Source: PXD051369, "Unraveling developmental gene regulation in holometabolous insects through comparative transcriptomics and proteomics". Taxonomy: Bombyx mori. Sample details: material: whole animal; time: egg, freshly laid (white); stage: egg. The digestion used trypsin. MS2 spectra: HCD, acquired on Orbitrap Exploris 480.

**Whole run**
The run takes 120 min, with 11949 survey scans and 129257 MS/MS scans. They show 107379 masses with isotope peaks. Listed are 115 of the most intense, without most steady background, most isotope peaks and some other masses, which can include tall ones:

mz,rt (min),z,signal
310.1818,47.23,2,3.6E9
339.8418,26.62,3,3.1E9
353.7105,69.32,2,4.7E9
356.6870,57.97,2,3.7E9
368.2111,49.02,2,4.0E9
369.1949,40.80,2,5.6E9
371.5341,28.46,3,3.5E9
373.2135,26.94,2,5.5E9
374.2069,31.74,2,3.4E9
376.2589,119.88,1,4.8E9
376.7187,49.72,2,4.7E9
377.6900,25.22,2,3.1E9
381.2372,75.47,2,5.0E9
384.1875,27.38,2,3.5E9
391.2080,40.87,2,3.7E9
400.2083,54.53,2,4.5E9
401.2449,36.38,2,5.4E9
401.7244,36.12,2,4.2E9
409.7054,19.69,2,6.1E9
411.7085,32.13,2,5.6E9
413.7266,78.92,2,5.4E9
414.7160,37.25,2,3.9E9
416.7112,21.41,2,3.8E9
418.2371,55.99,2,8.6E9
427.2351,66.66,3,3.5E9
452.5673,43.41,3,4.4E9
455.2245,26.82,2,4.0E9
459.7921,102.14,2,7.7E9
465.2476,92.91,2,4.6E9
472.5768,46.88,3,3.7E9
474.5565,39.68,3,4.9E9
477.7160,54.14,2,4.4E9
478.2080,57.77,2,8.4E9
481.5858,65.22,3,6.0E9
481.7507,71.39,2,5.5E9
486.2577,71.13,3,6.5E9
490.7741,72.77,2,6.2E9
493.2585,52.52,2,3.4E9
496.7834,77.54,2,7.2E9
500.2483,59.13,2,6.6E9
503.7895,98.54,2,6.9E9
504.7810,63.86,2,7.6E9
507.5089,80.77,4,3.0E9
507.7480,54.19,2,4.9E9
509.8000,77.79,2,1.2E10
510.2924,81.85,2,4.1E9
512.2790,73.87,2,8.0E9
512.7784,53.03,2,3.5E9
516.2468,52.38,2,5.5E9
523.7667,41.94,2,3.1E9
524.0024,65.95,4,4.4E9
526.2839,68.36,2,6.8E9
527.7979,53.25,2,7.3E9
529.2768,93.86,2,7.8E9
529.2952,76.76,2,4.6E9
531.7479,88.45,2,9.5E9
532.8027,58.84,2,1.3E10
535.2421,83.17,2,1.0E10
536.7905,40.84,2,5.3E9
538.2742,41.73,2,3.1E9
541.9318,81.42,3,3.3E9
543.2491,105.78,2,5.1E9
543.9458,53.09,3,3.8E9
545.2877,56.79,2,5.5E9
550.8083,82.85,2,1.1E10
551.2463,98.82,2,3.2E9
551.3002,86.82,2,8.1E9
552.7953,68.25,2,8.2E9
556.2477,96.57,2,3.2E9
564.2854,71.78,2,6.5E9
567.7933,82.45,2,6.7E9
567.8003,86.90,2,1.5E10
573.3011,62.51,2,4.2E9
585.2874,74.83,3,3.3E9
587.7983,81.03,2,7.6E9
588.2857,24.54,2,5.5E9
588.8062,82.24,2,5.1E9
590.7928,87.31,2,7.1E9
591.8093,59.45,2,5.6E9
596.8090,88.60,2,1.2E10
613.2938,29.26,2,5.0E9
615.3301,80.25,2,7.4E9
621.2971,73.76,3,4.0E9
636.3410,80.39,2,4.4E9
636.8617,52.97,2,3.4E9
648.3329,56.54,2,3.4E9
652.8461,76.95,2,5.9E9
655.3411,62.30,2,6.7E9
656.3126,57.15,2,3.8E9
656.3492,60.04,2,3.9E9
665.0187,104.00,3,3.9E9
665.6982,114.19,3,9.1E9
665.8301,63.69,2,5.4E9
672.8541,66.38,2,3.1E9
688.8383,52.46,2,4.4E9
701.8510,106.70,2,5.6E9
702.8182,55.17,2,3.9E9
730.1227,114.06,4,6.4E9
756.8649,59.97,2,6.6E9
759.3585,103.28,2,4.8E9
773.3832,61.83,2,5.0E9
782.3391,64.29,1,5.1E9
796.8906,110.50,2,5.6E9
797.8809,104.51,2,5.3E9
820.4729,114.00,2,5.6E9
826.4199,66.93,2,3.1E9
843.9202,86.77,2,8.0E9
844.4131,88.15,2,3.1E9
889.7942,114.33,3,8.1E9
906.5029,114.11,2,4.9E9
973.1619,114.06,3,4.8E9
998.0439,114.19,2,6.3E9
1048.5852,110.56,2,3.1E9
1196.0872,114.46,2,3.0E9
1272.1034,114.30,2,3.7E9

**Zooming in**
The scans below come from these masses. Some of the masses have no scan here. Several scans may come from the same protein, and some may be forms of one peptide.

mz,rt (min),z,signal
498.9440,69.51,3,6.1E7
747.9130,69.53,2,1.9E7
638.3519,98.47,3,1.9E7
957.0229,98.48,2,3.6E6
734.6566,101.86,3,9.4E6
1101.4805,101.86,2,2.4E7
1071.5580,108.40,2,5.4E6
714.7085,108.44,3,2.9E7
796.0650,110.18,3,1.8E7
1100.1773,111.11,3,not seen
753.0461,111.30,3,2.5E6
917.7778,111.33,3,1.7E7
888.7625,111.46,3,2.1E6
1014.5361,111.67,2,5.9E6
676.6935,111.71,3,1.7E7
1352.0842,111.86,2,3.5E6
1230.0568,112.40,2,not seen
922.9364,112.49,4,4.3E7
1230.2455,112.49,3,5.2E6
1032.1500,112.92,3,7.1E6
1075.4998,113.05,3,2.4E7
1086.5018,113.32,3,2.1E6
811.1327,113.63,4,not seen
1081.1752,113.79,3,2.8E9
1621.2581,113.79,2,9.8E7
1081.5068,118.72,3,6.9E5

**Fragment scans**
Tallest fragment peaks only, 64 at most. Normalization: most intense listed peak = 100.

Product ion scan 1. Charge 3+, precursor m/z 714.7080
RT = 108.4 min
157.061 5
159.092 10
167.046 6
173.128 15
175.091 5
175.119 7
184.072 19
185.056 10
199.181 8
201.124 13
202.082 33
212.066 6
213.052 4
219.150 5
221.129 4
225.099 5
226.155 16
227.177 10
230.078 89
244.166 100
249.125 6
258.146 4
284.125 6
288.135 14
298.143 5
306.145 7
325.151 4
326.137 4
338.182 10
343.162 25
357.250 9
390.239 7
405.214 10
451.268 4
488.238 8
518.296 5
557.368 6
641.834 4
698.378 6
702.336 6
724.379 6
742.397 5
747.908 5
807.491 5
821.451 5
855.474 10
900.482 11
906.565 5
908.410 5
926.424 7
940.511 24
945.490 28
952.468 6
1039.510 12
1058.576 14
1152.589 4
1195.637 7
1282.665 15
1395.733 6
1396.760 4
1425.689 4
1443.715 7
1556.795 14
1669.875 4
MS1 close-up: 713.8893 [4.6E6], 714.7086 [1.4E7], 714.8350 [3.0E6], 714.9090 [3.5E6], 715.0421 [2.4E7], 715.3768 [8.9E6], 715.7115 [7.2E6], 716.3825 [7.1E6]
Fragment ions: y2 +PK 244.166, y3 +L 357.250, y5 +SL 557.368, y9 945.490, y10 +I 1058.576, y11 +H 1195.637, y12 +S 1282.665, y12^2+ 641.834, y13^2+ +I 698.378, y14^2+ +V 747.908, y15^2+ +F 821.451, y17^2+ +GT 900.482, b2 +ND 230.078, b3 +I 343.162, y2-H2O 226.155, b2-H2O 212.066, b2-NH3 213.052, b3-H2O 325.151, b3-NH3 326.137, a2 202.082, int IS-CO 173.128, int LL-CO 199.181, int IS 201.124, int TF-CO 221.129, int SH 225.099, int LL 227.177, int TF 249.125, int IGS 258.146, int GTF-H2O 288.135, int GTF 306.145, int ISH 338.182, int GTFV 405.214, int ISHI 451.268
Putative IDs:
#1 NDIGTFVISHIGSEDSLLPK (near certain)

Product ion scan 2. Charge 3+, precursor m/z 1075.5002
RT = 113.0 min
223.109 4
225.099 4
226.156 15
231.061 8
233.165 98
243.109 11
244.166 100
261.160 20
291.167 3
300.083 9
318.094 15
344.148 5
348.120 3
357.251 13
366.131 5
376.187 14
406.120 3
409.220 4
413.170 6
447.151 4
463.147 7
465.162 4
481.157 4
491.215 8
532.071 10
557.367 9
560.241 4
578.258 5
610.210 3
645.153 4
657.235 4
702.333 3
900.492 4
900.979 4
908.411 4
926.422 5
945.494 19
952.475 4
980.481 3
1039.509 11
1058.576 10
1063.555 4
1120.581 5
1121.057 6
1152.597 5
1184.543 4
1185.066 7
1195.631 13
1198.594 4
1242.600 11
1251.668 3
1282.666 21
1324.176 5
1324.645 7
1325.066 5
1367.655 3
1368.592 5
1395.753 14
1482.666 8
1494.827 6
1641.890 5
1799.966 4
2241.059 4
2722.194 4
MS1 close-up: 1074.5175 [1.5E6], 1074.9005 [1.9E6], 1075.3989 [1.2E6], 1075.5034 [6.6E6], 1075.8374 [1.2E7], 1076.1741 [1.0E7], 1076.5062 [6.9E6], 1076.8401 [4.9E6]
Compared with scan 1, the neutral mass is about 1082.38 Da heavier. Shared peaks include that scan's y2, y3, y5, y9, y10, y11, y12 and y17^2+.
Fragment ions: y2 +PK 244.166, y3 +L 357.251, y5 +SL 557.367, y9 945.494, y10 +I 1058.576, y11 +H 1195.631, y12 +S 1282.666, y13 +I 1395.753, y14 +V 1494.827, y15 +F 1641.890, y17 +GT 1799.966, y17^2+ 900.492, y22^2+ 1185.066, y23^2+ +D 1242.600, y25^2+ +SY 1367.655, y27^2+ +DD 1482.666, b2 +FI 261.160, b3 +D 376.187, b4 +D 491.215, y2-H2O 226.156, b5-H2O 560.241, a2 233.165, int SH 225.099, int DD 231.061, int DDS-H2O 300.083, int DDS 318.094, int IDD 344.148, int DSY-H2O 348.120, int DSY 366.131, int DDSY 481.157
Putative IDs:
#1 FIDDSYDEDN(-17.03)DIGTFVISHIGSEDSLLPK (likely)

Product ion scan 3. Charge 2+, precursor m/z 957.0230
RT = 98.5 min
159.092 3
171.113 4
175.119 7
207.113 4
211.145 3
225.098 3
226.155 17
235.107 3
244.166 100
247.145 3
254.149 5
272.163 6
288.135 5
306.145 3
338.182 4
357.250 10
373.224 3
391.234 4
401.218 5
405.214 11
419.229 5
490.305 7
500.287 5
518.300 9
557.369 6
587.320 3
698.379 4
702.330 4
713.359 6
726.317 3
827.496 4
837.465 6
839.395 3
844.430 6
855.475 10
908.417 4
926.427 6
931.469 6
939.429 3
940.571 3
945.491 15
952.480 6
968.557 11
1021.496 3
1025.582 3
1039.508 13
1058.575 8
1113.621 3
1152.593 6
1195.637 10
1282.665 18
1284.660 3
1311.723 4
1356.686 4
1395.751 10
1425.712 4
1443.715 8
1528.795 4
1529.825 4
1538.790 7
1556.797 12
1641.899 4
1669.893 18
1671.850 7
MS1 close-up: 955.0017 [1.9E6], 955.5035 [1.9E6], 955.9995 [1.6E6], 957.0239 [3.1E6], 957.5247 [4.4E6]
Against scan 1, the neutral mass is about 229.07 Da lighter. Shared peaks include scan 1's y2, y3, y5, y9, y10, y11, y12 and y13^2+.
Fragment ions: y2 +PK 244.166, y3 +L 357.250, y5 +SL 557.369, y9 945.491, y10 +I 1058.575, y11 +H 1195.637, y12 +S 1282.665, y13 +I 1395.751, y13^2+ 698.379, y15 +FV 1641.899, b2 +IG 171.113, b3 +T 272.163, b4 +F 419.229, b5 +V 518.300, b8 +ISH 855.475, b9 +I 968.557, b10 +G 1025.582, b13 +SED 1356.686, b14 +S 1443.715, b15 +L 1556.797, b16 +L 1669.893, y2-H2O 226.155, b3-H2O 254.149, b4-H2O 401.218, b5-H2O 500.287, b8-H2O 837.465, b14-H2O 1425.712, b14-H2O^2+ 713.359, b15-H2O 1538.790, a4 391.234, a5 490.305, a15 1528.795, int LP 211.145, int SH 225.098, int FV 247.145, int GTF-H2O 288.135, int GTF 306.145, int ISH 338.182, int GTFV 405.214
Putative IDs:
#1 IGTFVISHIGSEDSLLPK (near certain)

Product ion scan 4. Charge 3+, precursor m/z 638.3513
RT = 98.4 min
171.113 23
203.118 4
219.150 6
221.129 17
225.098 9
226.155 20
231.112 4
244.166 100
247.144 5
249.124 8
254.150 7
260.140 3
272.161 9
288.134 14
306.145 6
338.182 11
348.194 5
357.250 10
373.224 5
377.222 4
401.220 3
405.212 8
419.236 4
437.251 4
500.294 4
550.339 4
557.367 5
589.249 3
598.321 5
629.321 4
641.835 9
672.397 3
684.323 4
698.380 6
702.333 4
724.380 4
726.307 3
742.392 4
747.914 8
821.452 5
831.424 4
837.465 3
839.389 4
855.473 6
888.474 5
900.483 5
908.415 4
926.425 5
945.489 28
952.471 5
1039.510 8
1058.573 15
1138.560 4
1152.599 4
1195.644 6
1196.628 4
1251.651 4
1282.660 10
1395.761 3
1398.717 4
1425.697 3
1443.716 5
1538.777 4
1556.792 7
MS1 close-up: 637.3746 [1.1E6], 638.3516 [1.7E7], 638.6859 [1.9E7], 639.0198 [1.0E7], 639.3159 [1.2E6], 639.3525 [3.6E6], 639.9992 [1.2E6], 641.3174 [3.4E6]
The same neutral mass as scan 3, at another charge and at about the same time. The peaks in common include scan 3's y3, y5, y9, y10, y11, y12, y13 and y13^2+.
Fragment ions: y2 +PK 244.166, y3 +L 357.250, y5 +SL 557.367, y6 +D 672.397, y7^2+ +E 401.220, y8 +S 888.474, y9 +G 945.489, y10 +I 1058.573, y11 +H 1195.644, y11^2+ 598.321, y12 +S 1282.660, y12^2+ 641.835, y13 +I 1395.761, y13^2+ 698.380, y14^2+ +V 747.914, y15^2+ +F 821.452, y17^2+ +GT 900.483, b2 +IG 171.113, b3 +T 272.161, b8 855.473, b14 1443.716, b15 +L 1556.792, y2-H2O 226.155, b3-H2O 254.150, b5-H2O 500.294, b8-H2O 837.465, b14-H2O 1425.697, b15-H2O 1538.777, int FV-CO 219.150, int TF-CO 221.129, int SH 225.098, int TF-H2O 231.112, int FV 247.144, int TF 249.124, int GTF-H2O 288.134, int GTF 306.145, int ISH 338.182, int TFV 348.194, int GTFV 405.212, int VISH 437.251
Putative IDs:
#1 IGTFVISHIGSEDSLLPK (near certain)

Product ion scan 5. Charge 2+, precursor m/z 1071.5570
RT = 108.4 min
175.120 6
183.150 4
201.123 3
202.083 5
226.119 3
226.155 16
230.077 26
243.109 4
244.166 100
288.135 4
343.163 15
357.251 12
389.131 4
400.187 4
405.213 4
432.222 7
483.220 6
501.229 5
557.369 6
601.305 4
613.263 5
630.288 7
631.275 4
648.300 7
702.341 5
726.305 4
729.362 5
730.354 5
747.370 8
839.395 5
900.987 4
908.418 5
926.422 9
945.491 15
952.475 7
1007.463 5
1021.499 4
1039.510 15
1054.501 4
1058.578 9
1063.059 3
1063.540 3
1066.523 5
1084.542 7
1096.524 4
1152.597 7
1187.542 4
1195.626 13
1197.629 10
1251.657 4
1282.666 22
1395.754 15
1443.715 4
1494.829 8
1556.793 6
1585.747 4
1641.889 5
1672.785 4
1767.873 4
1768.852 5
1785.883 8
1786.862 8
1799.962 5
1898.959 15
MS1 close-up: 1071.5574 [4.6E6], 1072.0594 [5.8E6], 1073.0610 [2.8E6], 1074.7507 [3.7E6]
The same neutral mass as scan 1, at another charge and at about the same time. The peaks in common include scan 1's b3, y2, y3, y5, y9, y10, y11 and y12.
Fragment ions: y2 +PK 244.166, y3 +L 357.251, y5 +SL 557.369, y9 945.491, y10 +I 1058.578, y11 +H 1195.626, y12 +S 1282.666, y13 +I 1395.754, y14 +V 1494.829, y15 +F 1641.889, y17 +GT 1799.962, b2 +ND 230.077, b3 +I 343.163, b4 +G 400.187, b5 +T 501.229, b6 +F 648.300, b7 +V 747.370, b10 +ISH 1084.542, b11 +I 1197.629, b15 1585.747, b16 +S 1672.785, b17 +L 1785.883, b18 +L 1898.959, y2-H2O 226.155, b5-H2O 483.220, b6-H2O 630.288, b6-NH3 631.275, b7-H2O 729.362, b17-H2O 1767.873, b17-NH3 1768.852, a2 202.083, int IS 201.123, int GSED 389.131, int GTFV 405.213
Putative IDs:
#1 NDIGTFVISHIGSEDSLLPK (near certain)

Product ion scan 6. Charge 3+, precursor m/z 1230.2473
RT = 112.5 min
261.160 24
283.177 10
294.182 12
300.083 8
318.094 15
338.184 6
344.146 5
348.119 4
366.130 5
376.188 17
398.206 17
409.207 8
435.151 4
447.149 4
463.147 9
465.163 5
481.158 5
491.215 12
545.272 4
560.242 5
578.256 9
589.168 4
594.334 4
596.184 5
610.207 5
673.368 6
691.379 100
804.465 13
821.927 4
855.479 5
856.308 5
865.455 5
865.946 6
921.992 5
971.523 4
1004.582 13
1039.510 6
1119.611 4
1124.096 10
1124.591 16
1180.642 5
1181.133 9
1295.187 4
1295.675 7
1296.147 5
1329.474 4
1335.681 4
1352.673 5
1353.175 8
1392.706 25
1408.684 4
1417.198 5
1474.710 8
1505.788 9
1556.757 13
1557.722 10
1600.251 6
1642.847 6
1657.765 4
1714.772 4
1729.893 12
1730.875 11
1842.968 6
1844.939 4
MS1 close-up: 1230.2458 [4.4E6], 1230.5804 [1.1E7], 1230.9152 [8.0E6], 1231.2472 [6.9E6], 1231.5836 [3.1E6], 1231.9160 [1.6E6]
Fragment ions: y2 +FK 294.182, y3 +D 409.207, y4 +K(+57.02) 594.334, y5 +P 691.379, y6 +L 804.465, y8 +SL 1004.582, y9 +D 1119.611, y11 +SE 1335.681, y12 +G 1392.706, y13 +I 1505.788, y14 +H 1642.847, y14^2+ 821.927, y15 +S 1729.893, y15^2+ 865.455, y16 +I 1842.968, y16^2+ 921.992, y17^2+ +V 971.523, y20^2+ +GTF 1124.096, y21^2+ +I 1180.642, y23^2+ +ND 1295.187, y24^2+ +D 1352.673, y25^2+ +E 1417.198, y26^2+ +D 1474.710, y30^2+ 1714.772, b2 +FI 261.160, b3 +D 376.188, b4 +D 491.215, b5 +S 578.256, b11 1329.474, y5-H2O 673.368, y25-NH3^2+ 1408.684, b5-H2O 560.242, int PK(+57.02) 283.177, int DDS-H2O 300.083, int DDS 318.094, int ISH 338.184, int IDD 344.146, int DSY-H2O 348.119, int DSY 366.130, int PK(+57.02)D 398.206, int DDSY 481.158, int PK(+57.02)DF 545.272, y20^2+ isotope 1124.591, y24^2+ isotope 1353.175
Putative IDs:
#1 FIDDSYDEDNDIGTFVISHIGSEDSLLPK(+57.02)DFK (very likely)

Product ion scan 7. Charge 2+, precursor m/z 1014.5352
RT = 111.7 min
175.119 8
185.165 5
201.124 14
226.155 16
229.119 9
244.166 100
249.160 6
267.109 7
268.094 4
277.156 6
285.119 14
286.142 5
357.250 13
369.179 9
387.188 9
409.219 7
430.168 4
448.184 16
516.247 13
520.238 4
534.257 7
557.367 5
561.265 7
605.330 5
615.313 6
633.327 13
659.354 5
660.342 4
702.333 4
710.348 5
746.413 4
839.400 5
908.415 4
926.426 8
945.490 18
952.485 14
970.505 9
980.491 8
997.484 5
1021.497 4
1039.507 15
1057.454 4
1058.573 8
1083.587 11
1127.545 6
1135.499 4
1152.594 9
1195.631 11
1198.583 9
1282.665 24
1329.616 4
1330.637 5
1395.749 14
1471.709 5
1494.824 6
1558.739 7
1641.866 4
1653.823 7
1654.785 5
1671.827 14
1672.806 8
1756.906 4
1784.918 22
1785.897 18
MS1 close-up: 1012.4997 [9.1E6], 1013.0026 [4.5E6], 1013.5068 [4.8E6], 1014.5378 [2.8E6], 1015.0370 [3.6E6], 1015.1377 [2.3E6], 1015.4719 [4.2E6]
Against scan 5, the neutral mass is about 114.04 Da lighter. The peaks in common include that scan's y3, y5, y9, y10, y11, y12, y13 and y14. Shifted by that mass: that scan's b3 to 229.119 (b2 here), b4 to 286.142 (b3 here), b5 to 387.188 (b4 here), b6 to 534.257 (b5 here), b7 to 633.327 (b6 here).
Fragment ions: y2 +PK 244.166, y3 +L 357.250, y5 +SL 557.367, y9 945.490, y10 +I 1058.573, y11 +H 1195.631, y12 +S 1282.665, y13 +I 1395.749, y14 +V 1494.824, b2 +DI 229.119, b3 +G 286.142, b4 +T 387.188, b5 +F 534.257, b6 +V 633.327, b7 +I 746.413, b9 +SH 970.505, b10 +I 1083.587, b14 1471.709, b15 +S 1558.739, b16 +L 1671.827, b17 +L 1784.918, y2-H2O 226.155, b4-H2O 369.179, b5-H2O 516.247, b6-H2O 615.313, b9-H2O 952.485, b16-H2O 1653.823, a2 201.124, a6 605.330, a17 1756.906
Putative IDs:
#1 DIGTFVISHIGSEDSLLPK (near certain)

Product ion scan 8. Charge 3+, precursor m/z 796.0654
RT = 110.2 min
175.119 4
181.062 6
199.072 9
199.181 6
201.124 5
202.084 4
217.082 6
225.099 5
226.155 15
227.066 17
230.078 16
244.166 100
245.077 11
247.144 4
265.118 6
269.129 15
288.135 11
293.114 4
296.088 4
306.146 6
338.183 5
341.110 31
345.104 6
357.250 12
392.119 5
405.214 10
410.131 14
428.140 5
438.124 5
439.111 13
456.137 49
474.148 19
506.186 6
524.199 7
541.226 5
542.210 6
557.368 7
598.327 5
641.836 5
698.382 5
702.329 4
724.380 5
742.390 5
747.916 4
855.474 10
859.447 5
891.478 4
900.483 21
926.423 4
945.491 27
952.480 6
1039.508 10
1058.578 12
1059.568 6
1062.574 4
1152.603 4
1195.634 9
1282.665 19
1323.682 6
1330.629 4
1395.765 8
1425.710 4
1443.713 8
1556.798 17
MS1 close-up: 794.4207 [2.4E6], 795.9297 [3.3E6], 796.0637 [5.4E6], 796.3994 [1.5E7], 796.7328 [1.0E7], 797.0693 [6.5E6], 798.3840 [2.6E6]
Relative to scan 1, this peptide measures about 244.07 Da heavier. Shared peaks include that scan's y9, y10, y11, y12, y12^2+, y13^2+, y14^2+ and y17^2+. Shifted by that mass: that scan's b2 to 474.148 (b4 here).
Fragment ions: y2 +PK 244.166, y3 +L 357.250, y5 +SL 557.368, y9 945.491, y10 +I 1058.578, y11 +H 1195.634, y11^2+ 598.327, y12 +S 1282.665, y12^2+ 641.836, y13 +I 1395.765, y13^2+ 698.382, y14^2+ +V 747.916, y17^2+ +GTF 900.483, b2 +ED 245.077, b4 +ND 474.148, y2-H2O 226.155, y17-H2O^2+ 891.478, b2-H2O 227.066, b3-H2O 341.110, b4-H2O 456.137, a2 217.082, int IS 201.124, int DN-CO 202.084, int SH 225.099, int DN 230.078, int FV 247.144, int GTF-H2O 288.135, int GTF 306.146, int ISH 338.183, int DND 345.104, int GTFV 405.214
Putative IDs:
#1 EDNDIGTFVISHIGSEDSLLPK (near certain)

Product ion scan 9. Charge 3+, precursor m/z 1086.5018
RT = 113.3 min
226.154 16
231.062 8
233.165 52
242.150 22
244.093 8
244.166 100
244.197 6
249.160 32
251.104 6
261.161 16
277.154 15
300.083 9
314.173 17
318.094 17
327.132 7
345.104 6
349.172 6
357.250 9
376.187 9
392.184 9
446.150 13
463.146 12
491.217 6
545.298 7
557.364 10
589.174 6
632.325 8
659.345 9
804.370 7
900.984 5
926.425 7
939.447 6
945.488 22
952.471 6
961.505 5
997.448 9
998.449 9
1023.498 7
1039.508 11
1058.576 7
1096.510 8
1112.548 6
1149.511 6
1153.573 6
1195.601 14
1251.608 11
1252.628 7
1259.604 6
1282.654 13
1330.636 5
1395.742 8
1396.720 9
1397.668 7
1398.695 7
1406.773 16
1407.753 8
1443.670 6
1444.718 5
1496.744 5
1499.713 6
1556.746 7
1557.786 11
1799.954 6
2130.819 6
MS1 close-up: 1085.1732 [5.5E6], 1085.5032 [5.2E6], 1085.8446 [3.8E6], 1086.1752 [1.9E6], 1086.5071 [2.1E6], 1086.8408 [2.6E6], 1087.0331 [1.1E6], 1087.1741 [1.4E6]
Fragment ions: nothing assigned
Putative IDs: none found

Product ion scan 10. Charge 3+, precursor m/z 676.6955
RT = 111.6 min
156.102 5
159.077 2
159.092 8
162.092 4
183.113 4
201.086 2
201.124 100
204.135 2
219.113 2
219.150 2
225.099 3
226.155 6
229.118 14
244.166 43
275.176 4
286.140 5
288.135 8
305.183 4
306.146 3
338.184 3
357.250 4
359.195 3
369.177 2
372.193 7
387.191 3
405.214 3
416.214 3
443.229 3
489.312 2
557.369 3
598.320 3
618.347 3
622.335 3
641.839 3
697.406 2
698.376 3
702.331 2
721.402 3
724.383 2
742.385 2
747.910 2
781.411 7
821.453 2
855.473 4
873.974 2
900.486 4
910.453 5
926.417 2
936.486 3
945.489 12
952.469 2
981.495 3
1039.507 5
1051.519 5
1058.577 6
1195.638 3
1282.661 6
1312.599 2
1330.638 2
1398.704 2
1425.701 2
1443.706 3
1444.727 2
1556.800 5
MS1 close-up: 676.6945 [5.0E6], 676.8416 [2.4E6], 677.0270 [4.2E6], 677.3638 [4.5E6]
The same neutral mass as scan 7, in a different charge state and at about the same time. Shared peaks include scan 7's b4, y2, y3, y5, y9, y10, y11 and y12.
Fragment ions: y2 +PK 244.166, y3 +L 357.250, y5 +SL 557.369, y9 945.489, y10 +I 1058.577, y11 +H 1195.638, y11^2+ 598.320, y12 +S 1282.661, y12^2+ 641.839, y13^2+ +I 698.376, y14^2+ +V 747.910, y15^2+ +F 821.453, y17^2+ +GT 900.486, b2 +DI 229.118, b3 +G 286.140, b4 +T 387.191, y2-H2O 226.155, b4-H2O 369.177, a2 201.124, a4 359.195, int GT 159.077, int SH 225.099, int GTF-H2O 288.135, int GTF 306.146, int ISH 338.184, int GTFV 405.214
Putative IDs:
#1 DIGTFVISHIGSEDSLLPK (near certain)

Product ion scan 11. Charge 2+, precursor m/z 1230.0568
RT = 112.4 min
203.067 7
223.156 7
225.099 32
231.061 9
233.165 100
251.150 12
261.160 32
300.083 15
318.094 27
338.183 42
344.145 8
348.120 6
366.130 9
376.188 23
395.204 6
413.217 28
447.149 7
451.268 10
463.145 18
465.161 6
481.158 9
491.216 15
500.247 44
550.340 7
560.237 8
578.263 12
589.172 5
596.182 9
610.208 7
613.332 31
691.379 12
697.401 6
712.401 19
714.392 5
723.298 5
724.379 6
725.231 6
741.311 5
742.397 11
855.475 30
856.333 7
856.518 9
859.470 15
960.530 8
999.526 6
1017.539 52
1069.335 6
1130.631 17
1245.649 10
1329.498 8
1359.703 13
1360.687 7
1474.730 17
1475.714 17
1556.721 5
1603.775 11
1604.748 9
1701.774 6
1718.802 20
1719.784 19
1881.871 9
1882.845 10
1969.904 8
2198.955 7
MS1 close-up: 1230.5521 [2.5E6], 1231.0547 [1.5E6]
Compared with scan 6, this peptide measures about 1229.62 Da lighter. Recurring here: that scan's b2, b3, b4 and b11. Shifted by that mass: that scan's y14 to 413.217 (y4 here), y16 to 613.332 (y6 here).
Fragment ions: y4 413.217, y5 +S 500.247, y6 +I 613.332, y7 +V 712.401, y8 +F 859.470, y9 +T 960.530, y10 +G 1017.539, y11 +I 1130.631, y12 +D 1245.649, y13 +N 1359.703, y14 +D 1474.730, y15 +E 1603.775, y16 +D 1718.802, y17 +Y 1881.871, y20 +DDS 2198.955, b2 +FI 261.160, b3 +D 376.188, b4 +D 491.216, b6 +SY 741.311, b7 +D 856.333, b11 1329.498, y4-H2O 395.204, y10-H2O 999.526, y16-NH3 1701.774, b5-H2O 560.237, b6-H2O 723.298, a2 233.165, int DS 203.067, int HI-CO 223.156, int SH 225.099, int DD 231.061, int HI 251.150, int DDS-H2O 300.083, int DDS 318.094, int ISH 338.183, int IDD 344.145, int DSY-H2O 348.120, int DSY 366.130, int ISHI 451.268, int DDSY 481.158
Putative IDs:
#1 FIDDSYDEDNDIGTFVISHIGS (very likely)

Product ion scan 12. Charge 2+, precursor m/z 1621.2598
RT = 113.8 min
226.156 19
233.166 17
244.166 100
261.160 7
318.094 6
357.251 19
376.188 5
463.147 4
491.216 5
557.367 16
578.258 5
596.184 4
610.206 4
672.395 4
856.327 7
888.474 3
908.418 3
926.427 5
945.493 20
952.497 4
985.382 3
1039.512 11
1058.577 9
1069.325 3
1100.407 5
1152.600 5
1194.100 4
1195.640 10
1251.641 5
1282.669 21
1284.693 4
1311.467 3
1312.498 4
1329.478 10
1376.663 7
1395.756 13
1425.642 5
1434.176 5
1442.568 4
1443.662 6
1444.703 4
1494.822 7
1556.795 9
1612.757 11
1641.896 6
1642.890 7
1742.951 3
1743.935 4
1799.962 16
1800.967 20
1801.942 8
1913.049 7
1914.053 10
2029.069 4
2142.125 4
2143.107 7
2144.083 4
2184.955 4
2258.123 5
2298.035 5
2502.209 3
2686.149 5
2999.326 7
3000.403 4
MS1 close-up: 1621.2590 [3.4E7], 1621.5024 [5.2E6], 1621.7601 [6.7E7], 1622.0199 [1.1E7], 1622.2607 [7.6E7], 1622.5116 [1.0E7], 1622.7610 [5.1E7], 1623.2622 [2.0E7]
Relative to scan 6, the neutral mass is about 447.22 Da lighter. The peaks in common include that scan's b2, b3, b4 and b11. Moved by the same mass: that scan's y5 to 244.166 (y2 here), y6 to 357.251 (y3 here), y8 to 557.367 (y5 here), y9 to 672.395 (y6 here), y11 to 888.474 (y8 here).
Fragment ions: y2 +PK 244.166, y3 +L 357.251, y5 +SL 557.367, y6 +D 672.395, y8 +SE 888.474, y9 +G 945.493, y10 +I 1058.577, y11 +H 1195.640, y12 +S 1282.669, y13 +I 1395.756, y14 +V 1494.822, y15 +F 1641.896, y16 +T 1742.951, y17 +G 1799.962, y18 +I 1913.049, y20 +ND 2142.125, b2 +FI 261.160, b3 +D 376.188, b4 +D 491.216, b8 985.382, b9 +D 1100.407, b11 +ND 1329.478, b12 +I 1442.568, y2-H2O 226.156, b11-H2O 1311.467, a2 233.166, precursor-NH3^2+ 1612.757, int DDS 318.094, y15 isotope 1642.890, y17 isotope 1800.967, y18 isotope 1914.053
Putative IDs:
#1 FIDDSYDEDNDIGTFVISHIGSEDSLLPK (near certain)

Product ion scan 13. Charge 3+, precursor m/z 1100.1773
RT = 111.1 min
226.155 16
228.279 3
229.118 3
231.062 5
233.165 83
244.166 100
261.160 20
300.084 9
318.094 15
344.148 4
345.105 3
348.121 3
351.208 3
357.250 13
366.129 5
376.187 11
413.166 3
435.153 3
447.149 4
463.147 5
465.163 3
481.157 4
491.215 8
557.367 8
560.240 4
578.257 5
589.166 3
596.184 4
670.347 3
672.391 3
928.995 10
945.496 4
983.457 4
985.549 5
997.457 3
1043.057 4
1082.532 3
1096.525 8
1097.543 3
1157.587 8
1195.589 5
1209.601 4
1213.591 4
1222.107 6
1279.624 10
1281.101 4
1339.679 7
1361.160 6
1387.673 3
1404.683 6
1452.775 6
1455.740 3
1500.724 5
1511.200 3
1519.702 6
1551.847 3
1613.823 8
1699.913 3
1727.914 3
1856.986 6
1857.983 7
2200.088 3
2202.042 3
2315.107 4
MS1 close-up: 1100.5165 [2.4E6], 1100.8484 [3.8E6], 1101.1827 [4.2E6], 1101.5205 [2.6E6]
Compared with scan 12, the neutral mass is about 57.01 Da heavier. Recurring here: scan 12's b2, b3, b4, y2, y3, y5, y6 and y9. Moved by the same mass: scan 12's y12 to 1339.679, y13 to 1452.775, y14 to 1551.847, y17 to 1856.986.
Fragment ions: y2 +PK 244.166, y3 +L 357.250, y5 +SL 557.367, y6 +D 672.391, y9 +GSE 945.496, y12 +SH(+57.02)I 1339.679, y12^2+ 670.347, y13 +I 1452.775, y14 +V 1551.847, y17 +GTF 1856.986, y17^2+ 928.995, y18^2+ +I 985.549, y19^2+ +D 1043.057, y21^2+ +DN 1157.587, y22^2+ +E 1222.107, y23^2+ +D 1279.624, y24^2+ +Y 1361.160, y25^2+ +S 1404.683, y27^2+ +DD 1519.702, b2 +FI 261.160, b3 +D 376.187, b4 +D 491.215, b5 +S 578.257, y2-H2O 226.155, y22-NH3^2+ 1213.591, y27-NH3^2+ 1511.200, b5-H2O 560.240, a2 233.165, int ID 229.118, int DD 231.062, int DDS-H2O 300.084, int DDS 318.094, int IDD 344.148, int DND 345.105, int DSY-H2O 348.121, int DSY 366.129, int DDSY 481.157, y17 isotope 1857.983
Putative IDs:
#1 FIDDSYDEDNDIGTFVISH(+57.02)IGSEDSLLPK (likely)
#2 FIDDSYDEDNDIGTFVISHIGSE(+57.02)DSLLPK (long shot)

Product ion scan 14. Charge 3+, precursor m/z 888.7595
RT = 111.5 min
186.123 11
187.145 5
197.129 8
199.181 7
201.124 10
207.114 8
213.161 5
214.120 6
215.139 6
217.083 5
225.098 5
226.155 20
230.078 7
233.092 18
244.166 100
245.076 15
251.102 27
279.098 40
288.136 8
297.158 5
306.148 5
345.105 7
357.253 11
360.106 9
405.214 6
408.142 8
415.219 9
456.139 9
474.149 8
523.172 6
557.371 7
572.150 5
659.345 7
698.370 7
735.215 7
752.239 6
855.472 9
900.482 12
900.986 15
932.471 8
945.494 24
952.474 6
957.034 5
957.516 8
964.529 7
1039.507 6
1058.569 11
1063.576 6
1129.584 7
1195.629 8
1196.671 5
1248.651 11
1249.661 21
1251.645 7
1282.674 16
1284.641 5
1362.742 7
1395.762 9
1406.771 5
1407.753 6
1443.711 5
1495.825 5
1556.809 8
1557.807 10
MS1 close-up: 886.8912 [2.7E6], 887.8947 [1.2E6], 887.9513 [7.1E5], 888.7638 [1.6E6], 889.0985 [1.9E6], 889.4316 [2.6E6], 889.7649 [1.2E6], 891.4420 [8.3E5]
Relative to scan 8, this peptide measures about 278.08 Da heavier. The peaks in common include scan 8's y5, y9, y10, y11, y12, y13, y13^2+ and y17^2+. Moved by the same mass: scan 8's b2 to 523.172 (b4 here), b4 to 752.239 (b6 here).
Fragment ions: y2 +PK 244.166, y3 +L 357.253, y5 +SL 557.371, y9 945.494, y10 +I 1058.569, y11 +H 1195.629, y12 +S 1282.674, y13 +I 1395.762, y13^2+ 698.370, y17^2+ 900.482, y18^2+ +I 957.034, b2 +YD 279.098, b3 +E 408.142, b4 +D 523.172, b6 +ND 752.239, y2-H2O 226.155, b6-NH3 735.215, a2 251.102, int IS 201.124, int VI 213.161, int SE 217.083, int SH 225.098, int DN 230.078, int DE 245.076, int GTF-H2O 288.136, int GTF 306.148, int DND 345.105, int DED 360.106, int GTFV 405.214, int DEDN 474.149, y17^2+ isotope 900.986
Putative IDs:
#1 YDEDNDIGTFVISHIGSEDSLLPK (near certain)

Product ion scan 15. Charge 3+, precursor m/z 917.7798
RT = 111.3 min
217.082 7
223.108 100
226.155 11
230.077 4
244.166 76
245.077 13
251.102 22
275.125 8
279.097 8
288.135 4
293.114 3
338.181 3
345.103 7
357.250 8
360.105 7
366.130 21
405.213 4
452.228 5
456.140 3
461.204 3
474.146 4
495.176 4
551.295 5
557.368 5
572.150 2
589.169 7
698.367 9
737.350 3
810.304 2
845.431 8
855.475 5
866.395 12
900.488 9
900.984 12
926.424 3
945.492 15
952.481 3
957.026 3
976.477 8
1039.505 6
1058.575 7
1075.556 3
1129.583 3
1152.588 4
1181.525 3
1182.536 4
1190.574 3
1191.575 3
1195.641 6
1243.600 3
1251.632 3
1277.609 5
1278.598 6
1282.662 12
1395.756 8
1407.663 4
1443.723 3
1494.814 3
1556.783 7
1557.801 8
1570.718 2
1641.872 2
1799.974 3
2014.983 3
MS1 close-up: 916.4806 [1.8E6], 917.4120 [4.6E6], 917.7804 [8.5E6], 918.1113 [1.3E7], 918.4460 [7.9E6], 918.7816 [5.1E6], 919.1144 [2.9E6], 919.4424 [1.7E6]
Against scan 14, this peptide measures about 87.06 Da heavier. Recurring here: that scan's y9, y10, y11, y12, y13, y13^2+, y17^2+ and y18^2+.
Fragment ions: y2 +PK 244.166, y3 +L 357.250, y5 +SL 557.368, y9 945.492, y10 +I 1058.575, y11 +H 1195.641, y12 +S 1282.662, y13 +I 1395.756, y13^2+ 698.367, y14 +V 1494.814, y15 +F 1641.872, y17 +GT 1799.974, y17^2+ 900.488, y18^2+ +I 957.026, b2 +SY 251.102, b3 +D 366.130, b4 +E 495.176, y2-H2O 226.155, a2 223.108, int SE 217.082, int DN 230.077, int DE 245.077, int YD 279.097, int ISH 338.181, int DND 345.103, int DED 360.105, int GTFV 405.213, int DEDN 474.146, y17^2+ isotope 900.984
Putative IDs:
#1 SYDEDNDIGTFVISHIGSEDSLLPK (very likely)

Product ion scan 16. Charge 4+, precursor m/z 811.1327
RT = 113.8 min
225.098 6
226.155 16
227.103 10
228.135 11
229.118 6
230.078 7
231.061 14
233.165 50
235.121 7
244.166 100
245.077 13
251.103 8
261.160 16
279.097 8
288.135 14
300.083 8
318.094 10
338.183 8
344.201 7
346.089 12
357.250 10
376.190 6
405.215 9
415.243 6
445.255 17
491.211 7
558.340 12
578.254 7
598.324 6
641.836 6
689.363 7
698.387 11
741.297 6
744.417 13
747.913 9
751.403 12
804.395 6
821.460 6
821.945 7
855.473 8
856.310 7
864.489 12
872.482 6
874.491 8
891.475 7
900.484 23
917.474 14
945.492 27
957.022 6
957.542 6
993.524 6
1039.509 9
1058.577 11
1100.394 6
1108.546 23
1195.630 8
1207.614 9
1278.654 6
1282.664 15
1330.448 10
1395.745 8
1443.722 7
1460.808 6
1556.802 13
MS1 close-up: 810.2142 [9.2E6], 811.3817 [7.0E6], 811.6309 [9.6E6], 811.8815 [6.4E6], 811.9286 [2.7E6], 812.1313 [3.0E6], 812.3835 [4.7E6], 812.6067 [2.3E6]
Same neutral mass as scan 12, in a different charge state and at about the same time. The peaks in common include that scan's b9, y2, y3, y9, y10, y11, y12 and y13.
Fragment ions: y2 +PK 244.166, y3 +L 357.250, y9 945.492, y10 +I 1058.577, y11 +H 1195.630, y11^2+ 598.324, y12 +S 1282.664, y12^2+ 641.836, y13 +I 1395.745, y13^2+ 698.387, y14^2+ +V 747.913, y15^2+ +F 821.460, y17^2+ +GT 900.484, y18^2+ +I 957.022, b2 +FI 261.160, b3 +D 376.190, b4 +D 491.211, b5 +S 578.254, b9 1100.394, y2-H2O 226.155, y13-H2O^2+ 689.363, y17-H2O^2+ 891.475, a2 233.165, int SH 225.098, int ID 229.118, int DN 230.078, int DD 231.061, int DE 245.077, int SY 251.103, int YD 279.097, int DDS-H2O 300.083, int DDS 318.094, int ISH 338.183, int GTFV 405.215
Putative IDs:
#1 FIDDSYDEDNDIGTFVISHIGSEDSLLPK (near certain)

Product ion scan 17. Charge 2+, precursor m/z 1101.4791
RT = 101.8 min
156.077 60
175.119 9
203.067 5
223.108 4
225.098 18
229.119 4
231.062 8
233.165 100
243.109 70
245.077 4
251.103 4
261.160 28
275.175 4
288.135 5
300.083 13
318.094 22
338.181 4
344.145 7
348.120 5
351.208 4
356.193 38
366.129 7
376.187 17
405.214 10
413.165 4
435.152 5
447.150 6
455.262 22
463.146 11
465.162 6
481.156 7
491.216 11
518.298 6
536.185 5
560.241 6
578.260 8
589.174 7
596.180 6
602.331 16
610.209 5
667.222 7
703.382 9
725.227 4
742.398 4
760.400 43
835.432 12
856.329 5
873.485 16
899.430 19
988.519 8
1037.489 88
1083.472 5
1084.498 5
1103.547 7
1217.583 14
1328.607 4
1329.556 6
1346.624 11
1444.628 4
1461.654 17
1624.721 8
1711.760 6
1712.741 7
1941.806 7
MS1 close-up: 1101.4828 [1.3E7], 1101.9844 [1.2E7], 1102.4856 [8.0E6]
Against scan 11, this peptide measures about 257.16 Da lighter. Recurring here: that scan's b2, b3, b4 and b7. Shifted by that mass: that scan's y9 to 703.382 (y6 here), y10 to 760.400 (y7 here), y11 to 873.485 (y8 here), y14 to 1217.583 (y11 here), y15 to 1346.624 (y12 here).
Fragment ions: y1 +H 156.077, y2 +S 243.109, y3 +I 356.193, y4 +V 455.262, y5 +F 602.331, y6 +T 703.382, y7 +G 760.400, y8 +I 873.485, y9 +D 988.519, y11 +DN 1217.583, y12 +E 1346.624, y13 +D 1461.654, y14 +Y 1624.721, y15 +S 1711.760, y17 +DD 1941.806, b2 +FI 261.160, b3 +D 376.187, b4 +D 491.216, b7 +SYD 856.329, y2-H2O 225.098, y3-H2O 338.181, y12-H2O 1328.607, y13-NH3 1444.628, b5-H2O 560.241, a2 233.165, int DS 203.067, int SY-CO 223.108, int ID 229.119, int DD 231.062, int DE 245.077, int SY 251.103, int DDS-H2O 300.083, int DDS 318.094, int IDD 344.145, int DSY-H2O 348.120, int DSY 366.129, int GTFV 405.214, int DDSY 481.156
Putative IDs:
#1 FIDDSYDEDNDIGTFVISH (near certain)

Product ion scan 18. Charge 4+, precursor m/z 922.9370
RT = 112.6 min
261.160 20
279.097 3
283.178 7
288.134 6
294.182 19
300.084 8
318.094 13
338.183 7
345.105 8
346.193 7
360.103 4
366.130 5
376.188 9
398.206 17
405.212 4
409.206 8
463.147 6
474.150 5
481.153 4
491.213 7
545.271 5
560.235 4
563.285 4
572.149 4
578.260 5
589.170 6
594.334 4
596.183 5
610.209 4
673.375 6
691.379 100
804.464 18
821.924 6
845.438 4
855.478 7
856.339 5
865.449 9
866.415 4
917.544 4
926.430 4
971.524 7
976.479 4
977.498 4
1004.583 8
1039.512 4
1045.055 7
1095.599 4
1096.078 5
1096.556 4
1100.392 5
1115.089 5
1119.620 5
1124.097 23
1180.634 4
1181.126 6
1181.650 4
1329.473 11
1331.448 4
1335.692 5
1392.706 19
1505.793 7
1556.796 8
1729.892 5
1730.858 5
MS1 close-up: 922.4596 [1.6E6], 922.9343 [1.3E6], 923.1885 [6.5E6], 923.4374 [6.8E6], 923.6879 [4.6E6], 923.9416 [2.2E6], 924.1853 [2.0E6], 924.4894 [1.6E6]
The same neutral mass as scan 6, at another charge and at about the same time. The peaks in common include that scan's y12, y13, y14^2+, y15, y15^2+, y17^2+, y20^2+ and y21^2+.
Fragment ions: y2 +FK 294.182, y3 +D 409.206, y4 +K(+57.02) 594.334, y5 +P 691.379, y5^2+ 346.193, y6 +L 804.464, y7 +L 917.544, y8 +S 1004.583, y9 +D 1119.620, y11 +SE 1335.692, y12 +G 1392.706, y13 +I 1505.793, y14^2+ +H 821.924, y15 +S 1729.892, y15^2+ 865.449, y17^2+ +VI 971.524, y18^2+ +F 1045.055, y20^2+ +GT 1124.097, y21^2+ +I 1180.634, b2 +FI 261.160, b3 +D 376.188, b4 +D 491.213, b7 +SYD 856.339, b9 +ED 1100.392, b11 +ND 1329.473, y5-H2O 673.375, y20-H2O^2+ 1115.089, b5-H2O 560.235, int YD 279.097, int PK(+57.02) 283.178, int DDS-H2O 300.084, int DDS 318.094, int ISH 338.183, int DND 345.105, int DED 360.103, int DSY 366.130, int PK(+57.02)D 398.206, int GTFV 405.212, int DEDN 474.150, int PK(+57.02)DF 545.271, y21^2+ isotope 1181.126
Putative IDs:
#1 FIDDSYDEDNDIGTFVISHIGSEDSLLPK(+57.02)DFK (very likely)

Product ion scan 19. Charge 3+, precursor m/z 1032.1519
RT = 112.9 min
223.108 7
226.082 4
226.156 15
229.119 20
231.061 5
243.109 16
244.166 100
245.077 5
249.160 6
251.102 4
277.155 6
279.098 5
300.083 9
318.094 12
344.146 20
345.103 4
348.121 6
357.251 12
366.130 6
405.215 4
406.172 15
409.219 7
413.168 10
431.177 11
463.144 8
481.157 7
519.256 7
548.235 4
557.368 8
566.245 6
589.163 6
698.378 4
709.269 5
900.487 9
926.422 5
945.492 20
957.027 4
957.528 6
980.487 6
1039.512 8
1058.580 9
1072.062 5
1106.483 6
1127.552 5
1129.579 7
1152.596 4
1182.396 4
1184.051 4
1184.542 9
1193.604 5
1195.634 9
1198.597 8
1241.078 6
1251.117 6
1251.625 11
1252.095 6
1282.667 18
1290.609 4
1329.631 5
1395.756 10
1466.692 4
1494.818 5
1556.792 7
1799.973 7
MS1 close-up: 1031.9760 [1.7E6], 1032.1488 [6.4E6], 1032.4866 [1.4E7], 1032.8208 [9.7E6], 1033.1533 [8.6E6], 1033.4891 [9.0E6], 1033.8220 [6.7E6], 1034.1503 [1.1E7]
Compared with scan 16, the neutral mass is about 147.07 Da lighter. Shared peaks include scan 16's y9, y10, y11, y12, y13, y13^2+, y17^2+ and y18^2+. Moved by the same mass: scan 16's b3 to 229.119 (b2 here), b4 to 344.146 (b3 here), b5 to 431.177 (b4 here).
Fragment ions: y2 +PK 244.166, y3 +L 357.251, y5 +SL 557.368, y9 945.492, y10 +I 1058.580, y11 +H 1195.634, y12 +S 1282.667, y13 +I 1395.756, y13^2+ 698.378, y14 +V 1494.818, y17 +GTF 1799.973, y17^2+ 900.487, y18^2+ +I 957.027, y22^2+ 1193.604, y23^2+ +D 1251.117, b2 +ID 229.119, b3 +D 344.146, b4 +S 431.177, b6 +YD 709.269, b10 1182.396, y2-H2O 226.156, b4-H2O 413.168, int SY-CO 223.108, int DD 231.061, int DE 245.077, int SY 251.102, int YD 279.098, int DDS-H2O 300.083, int DDS 318.094, int DND 345.103, int DSY-H2O 348.121, int DSY 366.130, int GTFV 405.215, int DDSY 481.157, y18^2+ isotope 957.528, y23^2+ isotope 1251.625
Putative IDs:
#1 IDDSYDEDNDIGTFVISHIGSEDSLLPK (near certain)

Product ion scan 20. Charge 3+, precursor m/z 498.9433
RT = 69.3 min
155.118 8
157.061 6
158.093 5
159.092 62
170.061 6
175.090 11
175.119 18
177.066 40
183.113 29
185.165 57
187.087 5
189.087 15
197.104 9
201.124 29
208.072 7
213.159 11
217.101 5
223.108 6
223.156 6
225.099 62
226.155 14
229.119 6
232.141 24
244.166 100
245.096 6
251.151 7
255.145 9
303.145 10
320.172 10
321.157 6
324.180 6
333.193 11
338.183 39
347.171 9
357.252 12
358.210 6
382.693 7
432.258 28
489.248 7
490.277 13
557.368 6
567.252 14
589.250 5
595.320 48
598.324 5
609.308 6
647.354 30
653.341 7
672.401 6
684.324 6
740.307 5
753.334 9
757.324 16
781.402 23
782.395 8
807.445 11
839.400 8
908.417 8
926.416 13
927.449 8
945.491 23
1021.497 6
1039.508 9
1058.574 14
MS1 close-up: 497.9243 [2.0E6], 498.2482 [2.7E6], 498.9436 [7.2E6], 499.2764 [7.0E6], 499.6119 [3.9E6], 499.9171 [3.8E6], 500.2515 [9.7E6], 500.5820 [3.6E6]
Relative to scan 3, the neutral mass is about 418.22 Da lighter. Recurring here: scan 3's y2, y3, y5, y9 and y10.
Fragment ions: y2 +PK 244.166, y3 +L 357.252, y5 +SL 557.368, y6 +D 672.401, y9 +GSE 945.491, y10 +I 1058.574, y11^2+ +H 598.324, b2 +VI 213.159, y2-H2O 226.155, a2 185.165, int ISH-H2O 320.172, int ISH 338.183
Putative IDs:
#1 VISHIGSEDSLLPK (near certain)

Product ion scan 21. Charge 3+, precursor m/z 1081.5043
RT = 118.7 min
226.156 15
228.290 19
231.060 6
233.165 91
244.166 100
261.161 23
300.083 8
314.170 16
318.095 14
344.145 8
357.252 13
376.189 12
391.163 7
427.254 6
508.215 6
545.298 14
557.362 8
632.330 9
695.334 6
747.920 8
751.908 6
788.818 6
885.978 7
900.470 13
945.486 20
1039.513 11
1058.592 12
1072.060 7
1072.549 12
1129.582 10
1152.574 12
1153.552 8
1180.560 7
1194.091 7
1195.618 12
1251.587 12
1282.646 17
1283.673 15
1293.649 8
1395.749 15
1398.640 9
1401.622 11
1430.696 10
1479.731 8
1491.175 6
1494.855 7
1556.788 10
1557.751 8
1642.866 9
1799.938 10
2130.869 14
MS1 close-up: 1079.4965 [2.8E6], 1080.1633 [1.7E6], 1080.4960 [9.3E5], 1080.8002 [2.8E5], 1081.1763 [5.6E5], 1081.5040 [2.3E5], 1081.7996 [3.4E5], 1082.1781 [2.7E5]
Compared with scan 12, this peptide measures about 0.99 Da heavier. Shared peaks include scan 12's y3, y5, y9, y10, y11, y12, y13 and y17.
Fragment ions: y2 +PK 244.166, y3 +L 357.252, y5 +SL 557.362, y9 945.486, y10 +I 1058.592, y11 +H 1195.618, y12 +S 1282.646, y13 +I 1395.749, y14^2+ +V 747.920, y17 +GTF 1799.938, y17^2+ 900.470, y20^2+ +N(+0.98)DI 1072.060, y21^2+ +D 1129.582, y22^2+ +E 1194.091, y23^2+ +D 1251.587, b2 +FI 261.161, b3 +D 376.189, y2-H2O 226.156, b27-H2O^2+ 1491.175, a2 233.165, int DD 231.060, int DDS-H2O 300.083, int DDS 318.095, int IDD 344.145
Putative IDs:
#1 FIDDSYDEDN(+0.98)DIGTFVISHIGSEDSLLPK (very likely)

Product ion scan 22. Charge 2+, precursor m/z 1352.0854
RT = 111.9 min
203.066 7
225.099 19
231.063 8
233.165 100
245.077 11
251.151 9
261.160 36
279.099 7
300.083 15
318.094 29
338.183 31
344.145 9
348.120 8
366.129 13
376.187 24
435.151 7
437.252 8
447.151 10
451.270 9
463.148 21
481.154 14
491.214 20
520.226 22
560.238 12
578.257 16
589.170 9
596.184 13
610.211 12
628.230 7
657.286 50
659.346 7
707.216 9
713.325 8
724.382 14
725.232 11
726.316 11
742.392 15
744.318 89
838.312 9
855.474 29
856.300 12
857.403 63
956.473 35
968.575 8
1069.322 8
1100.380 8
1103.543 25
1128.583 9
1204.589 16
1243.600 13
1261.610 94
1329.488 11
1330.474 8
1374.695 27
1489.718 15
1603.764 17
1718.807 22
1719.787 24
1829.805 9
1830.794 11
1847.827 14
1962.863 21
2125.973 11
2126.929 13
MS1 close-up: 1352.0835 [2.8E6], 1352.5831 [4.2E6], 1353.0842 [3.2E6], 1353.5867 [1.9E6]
Against scan 11, the neutral mass is about 244.06 Da heavier. Shared peaks include scan 11's b2, b3, b4 and b11. Moved by the same mass: that scan's y4 to 657.286 (y6 here), y5 to 744.318 (y7 here), y6 to 857.403 (y8 here), y7 to 956.473 (y9 here), y8 to 1103.543 (y10 here).
Fragment ions: y5 520.226, y6 +H 657.286, y7 +S 744.318, y8 +I 857.403, y9 +V 956.473, y10 +F 1103.543, y11 +T 1204.589, y12 +G 1261.610, y13 +I 1374.695, y14 +D 1489.718, y15 +N 1603.764, y16 +D 1718.807, y17 +E 1847.827, y18 +D 1962.863, b2 +FI 261.160, b3 +D 376.187, b4 +D 491.214, b11 1329.488, y2-H2O 245.077, y12-H2O 1243.600, y17-NH3 1830.794, b5-H2O 560.238, a2 233.165, int DS 203.066, int SH 225.099, int DD 231.063, int HI 251.151, int YD 279.099, int DDS-H2O 300.083, int DDS 318.094, int ISH 338.183, int IDD 344.145, int DSY-H2O 348.120, int DSY 366.129, int VISH 437.252, int ISHI 451.270
Putative IDs:
#1 FIDDSYDEDNDIGTFVISHIGSED (near certain)

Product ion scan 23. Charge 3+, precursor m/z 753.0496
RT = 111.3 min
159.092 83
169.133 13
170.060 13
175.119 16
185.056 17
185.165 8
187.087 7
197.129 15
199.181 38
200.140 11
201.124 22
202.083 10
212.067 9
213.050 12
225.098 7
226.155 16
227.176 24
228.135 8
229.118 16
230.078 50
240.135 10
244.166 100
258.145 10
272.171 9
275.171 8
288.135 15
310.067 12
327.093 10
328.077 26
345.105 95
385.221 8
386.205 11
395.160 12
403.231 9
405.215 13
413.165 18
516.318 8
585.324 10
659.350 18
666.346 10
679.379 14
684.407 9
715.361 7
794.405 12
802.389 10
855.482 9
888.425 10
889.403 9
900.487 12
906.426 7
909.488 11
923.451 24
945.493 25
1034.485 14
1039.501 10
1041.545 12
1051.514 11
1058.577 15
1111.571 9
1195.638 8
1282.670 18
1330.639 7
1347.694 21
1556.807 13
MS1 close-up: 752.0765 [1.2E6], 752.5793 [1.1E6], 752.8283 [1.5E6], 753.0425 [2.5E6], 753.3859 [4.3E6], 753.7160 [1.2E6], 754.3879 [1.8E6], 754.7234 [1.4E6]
Relative to scan 1, this peptide measures about 115.02 Da heavier. Recurring here: that scan's y2, y9, y10, y11, y12 and y17^2+. Moved by the same mass: scan 1's b2 to 345.105 (b3 here).
Fragment ions: y2 +PK 244.166, y9 945.493, y10 +I 1058.577, y11 +H 1195.638, y12 +S 1282.670, y17^2+ 900.487, b2 +DN 230.078, b3 +D 345.105, y2-H2O 226.155, y10-NH3 1041.545, b2-H2O 212.067, b2-NH3 213.050, b3-H2O 327.093, b3-NH3 328.077, a2 202.083, int IGS-H2O 240.135, int IGS 258.145, int GTFV 405.215
Putative IDs:
#1 DNDIGTFVISHIGSEDSLLPK (very likely)

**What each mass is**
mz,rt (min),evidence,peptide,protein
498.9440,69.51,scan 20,VISHIGSEDSLLPK,VG
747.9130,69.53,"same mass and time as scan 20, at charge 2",VISHIGSEDSLLPK,VG
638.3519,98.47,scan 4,IGTFVISHIGSEDSLLPK,VG
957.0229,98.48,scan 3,IGTFVISHIGSEDSLLPK,VG
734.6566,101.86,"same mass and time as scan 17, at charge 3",FIDDSYDEDNDIGTFVISH,VG
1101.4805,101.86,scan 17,FIDDSYDEDNDIGTFVISH,VG
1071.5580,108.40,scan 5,NDIGTFVISHIGSEDSLLPK,VG
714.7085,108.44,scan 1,NDIGTFVISHIGSEDSLLPK,VG
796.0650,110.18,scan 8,EDNDIGTFVISHIGSEDSLLPK,VG
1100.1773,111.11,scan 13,FIDDSYDEDNDIGTFVISH(+57.02)IGSEDSLLPK (uncertain),"VG, if the peptide is right"
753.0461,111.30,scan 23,DNDIGTFVISHIGSEDSLLPK,VG
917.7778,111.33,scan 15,SYDEDNDIGTFVISHIGSEDSLLPK,VG
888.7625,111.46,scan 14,YDEDNDIGTFVISHIGSEDSLLPK,VG
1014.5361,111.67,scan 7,DIGTFVISHIGSEDSLLPK,VG
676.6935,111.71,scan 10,DIGTFVISHIGSEDSLLPK,VG
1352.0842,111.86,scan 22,FIDDSYDEDNDIGTFVISHIGSED,VG
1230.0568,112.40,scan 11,FIDDSYDEDNDIGTFVISHIGS,VG
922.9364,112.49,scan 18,FIDDSYDEDNDIGTFVISHIGSEDSLLPK(+57.02)DFK,VG
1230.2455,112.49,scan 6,FIDDSYDEDNDIGTFVISHIGSEDSLLPK(+57.02)DFK,VG
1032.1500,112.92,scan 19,IDDSYDEDNDIGTFVISHIGSEDSLLPK,VG
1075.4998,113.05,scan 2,FIDDSYDEDN(-17.03)DIGTFVISHIGSEDSLLPK (uncertain),"VG, if the peptide is right"
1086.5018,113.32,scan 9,no label,-
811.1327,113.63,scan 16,FIDDSYDEDNDIGTFVISHIGSEDSLLPK,VG
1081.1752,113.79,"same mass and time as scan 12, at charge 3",FIDDSYDEDNDIGTFVISHIGSEDSLLPK,VG
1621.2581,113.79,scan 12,FIDDSYDEDNDIGTFVISHIGSEDSLLPK,VG
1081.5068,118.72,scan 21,FIDDSYDEDN(+0.98)DIGTFVISHIGSEDSLLPK,VG

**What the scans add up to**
- Scans 1, 3, 4, 5, 6, 7, 8, 10, 11, 12, 14, 15, 16, 17, 18, 19, 20, 21, 22 and 23: 14 peptides of Vitellogenin (VG, Q27309). These scans cover residues 782-813 of its 1782 residues. Scans 2 and 13 may belong here too.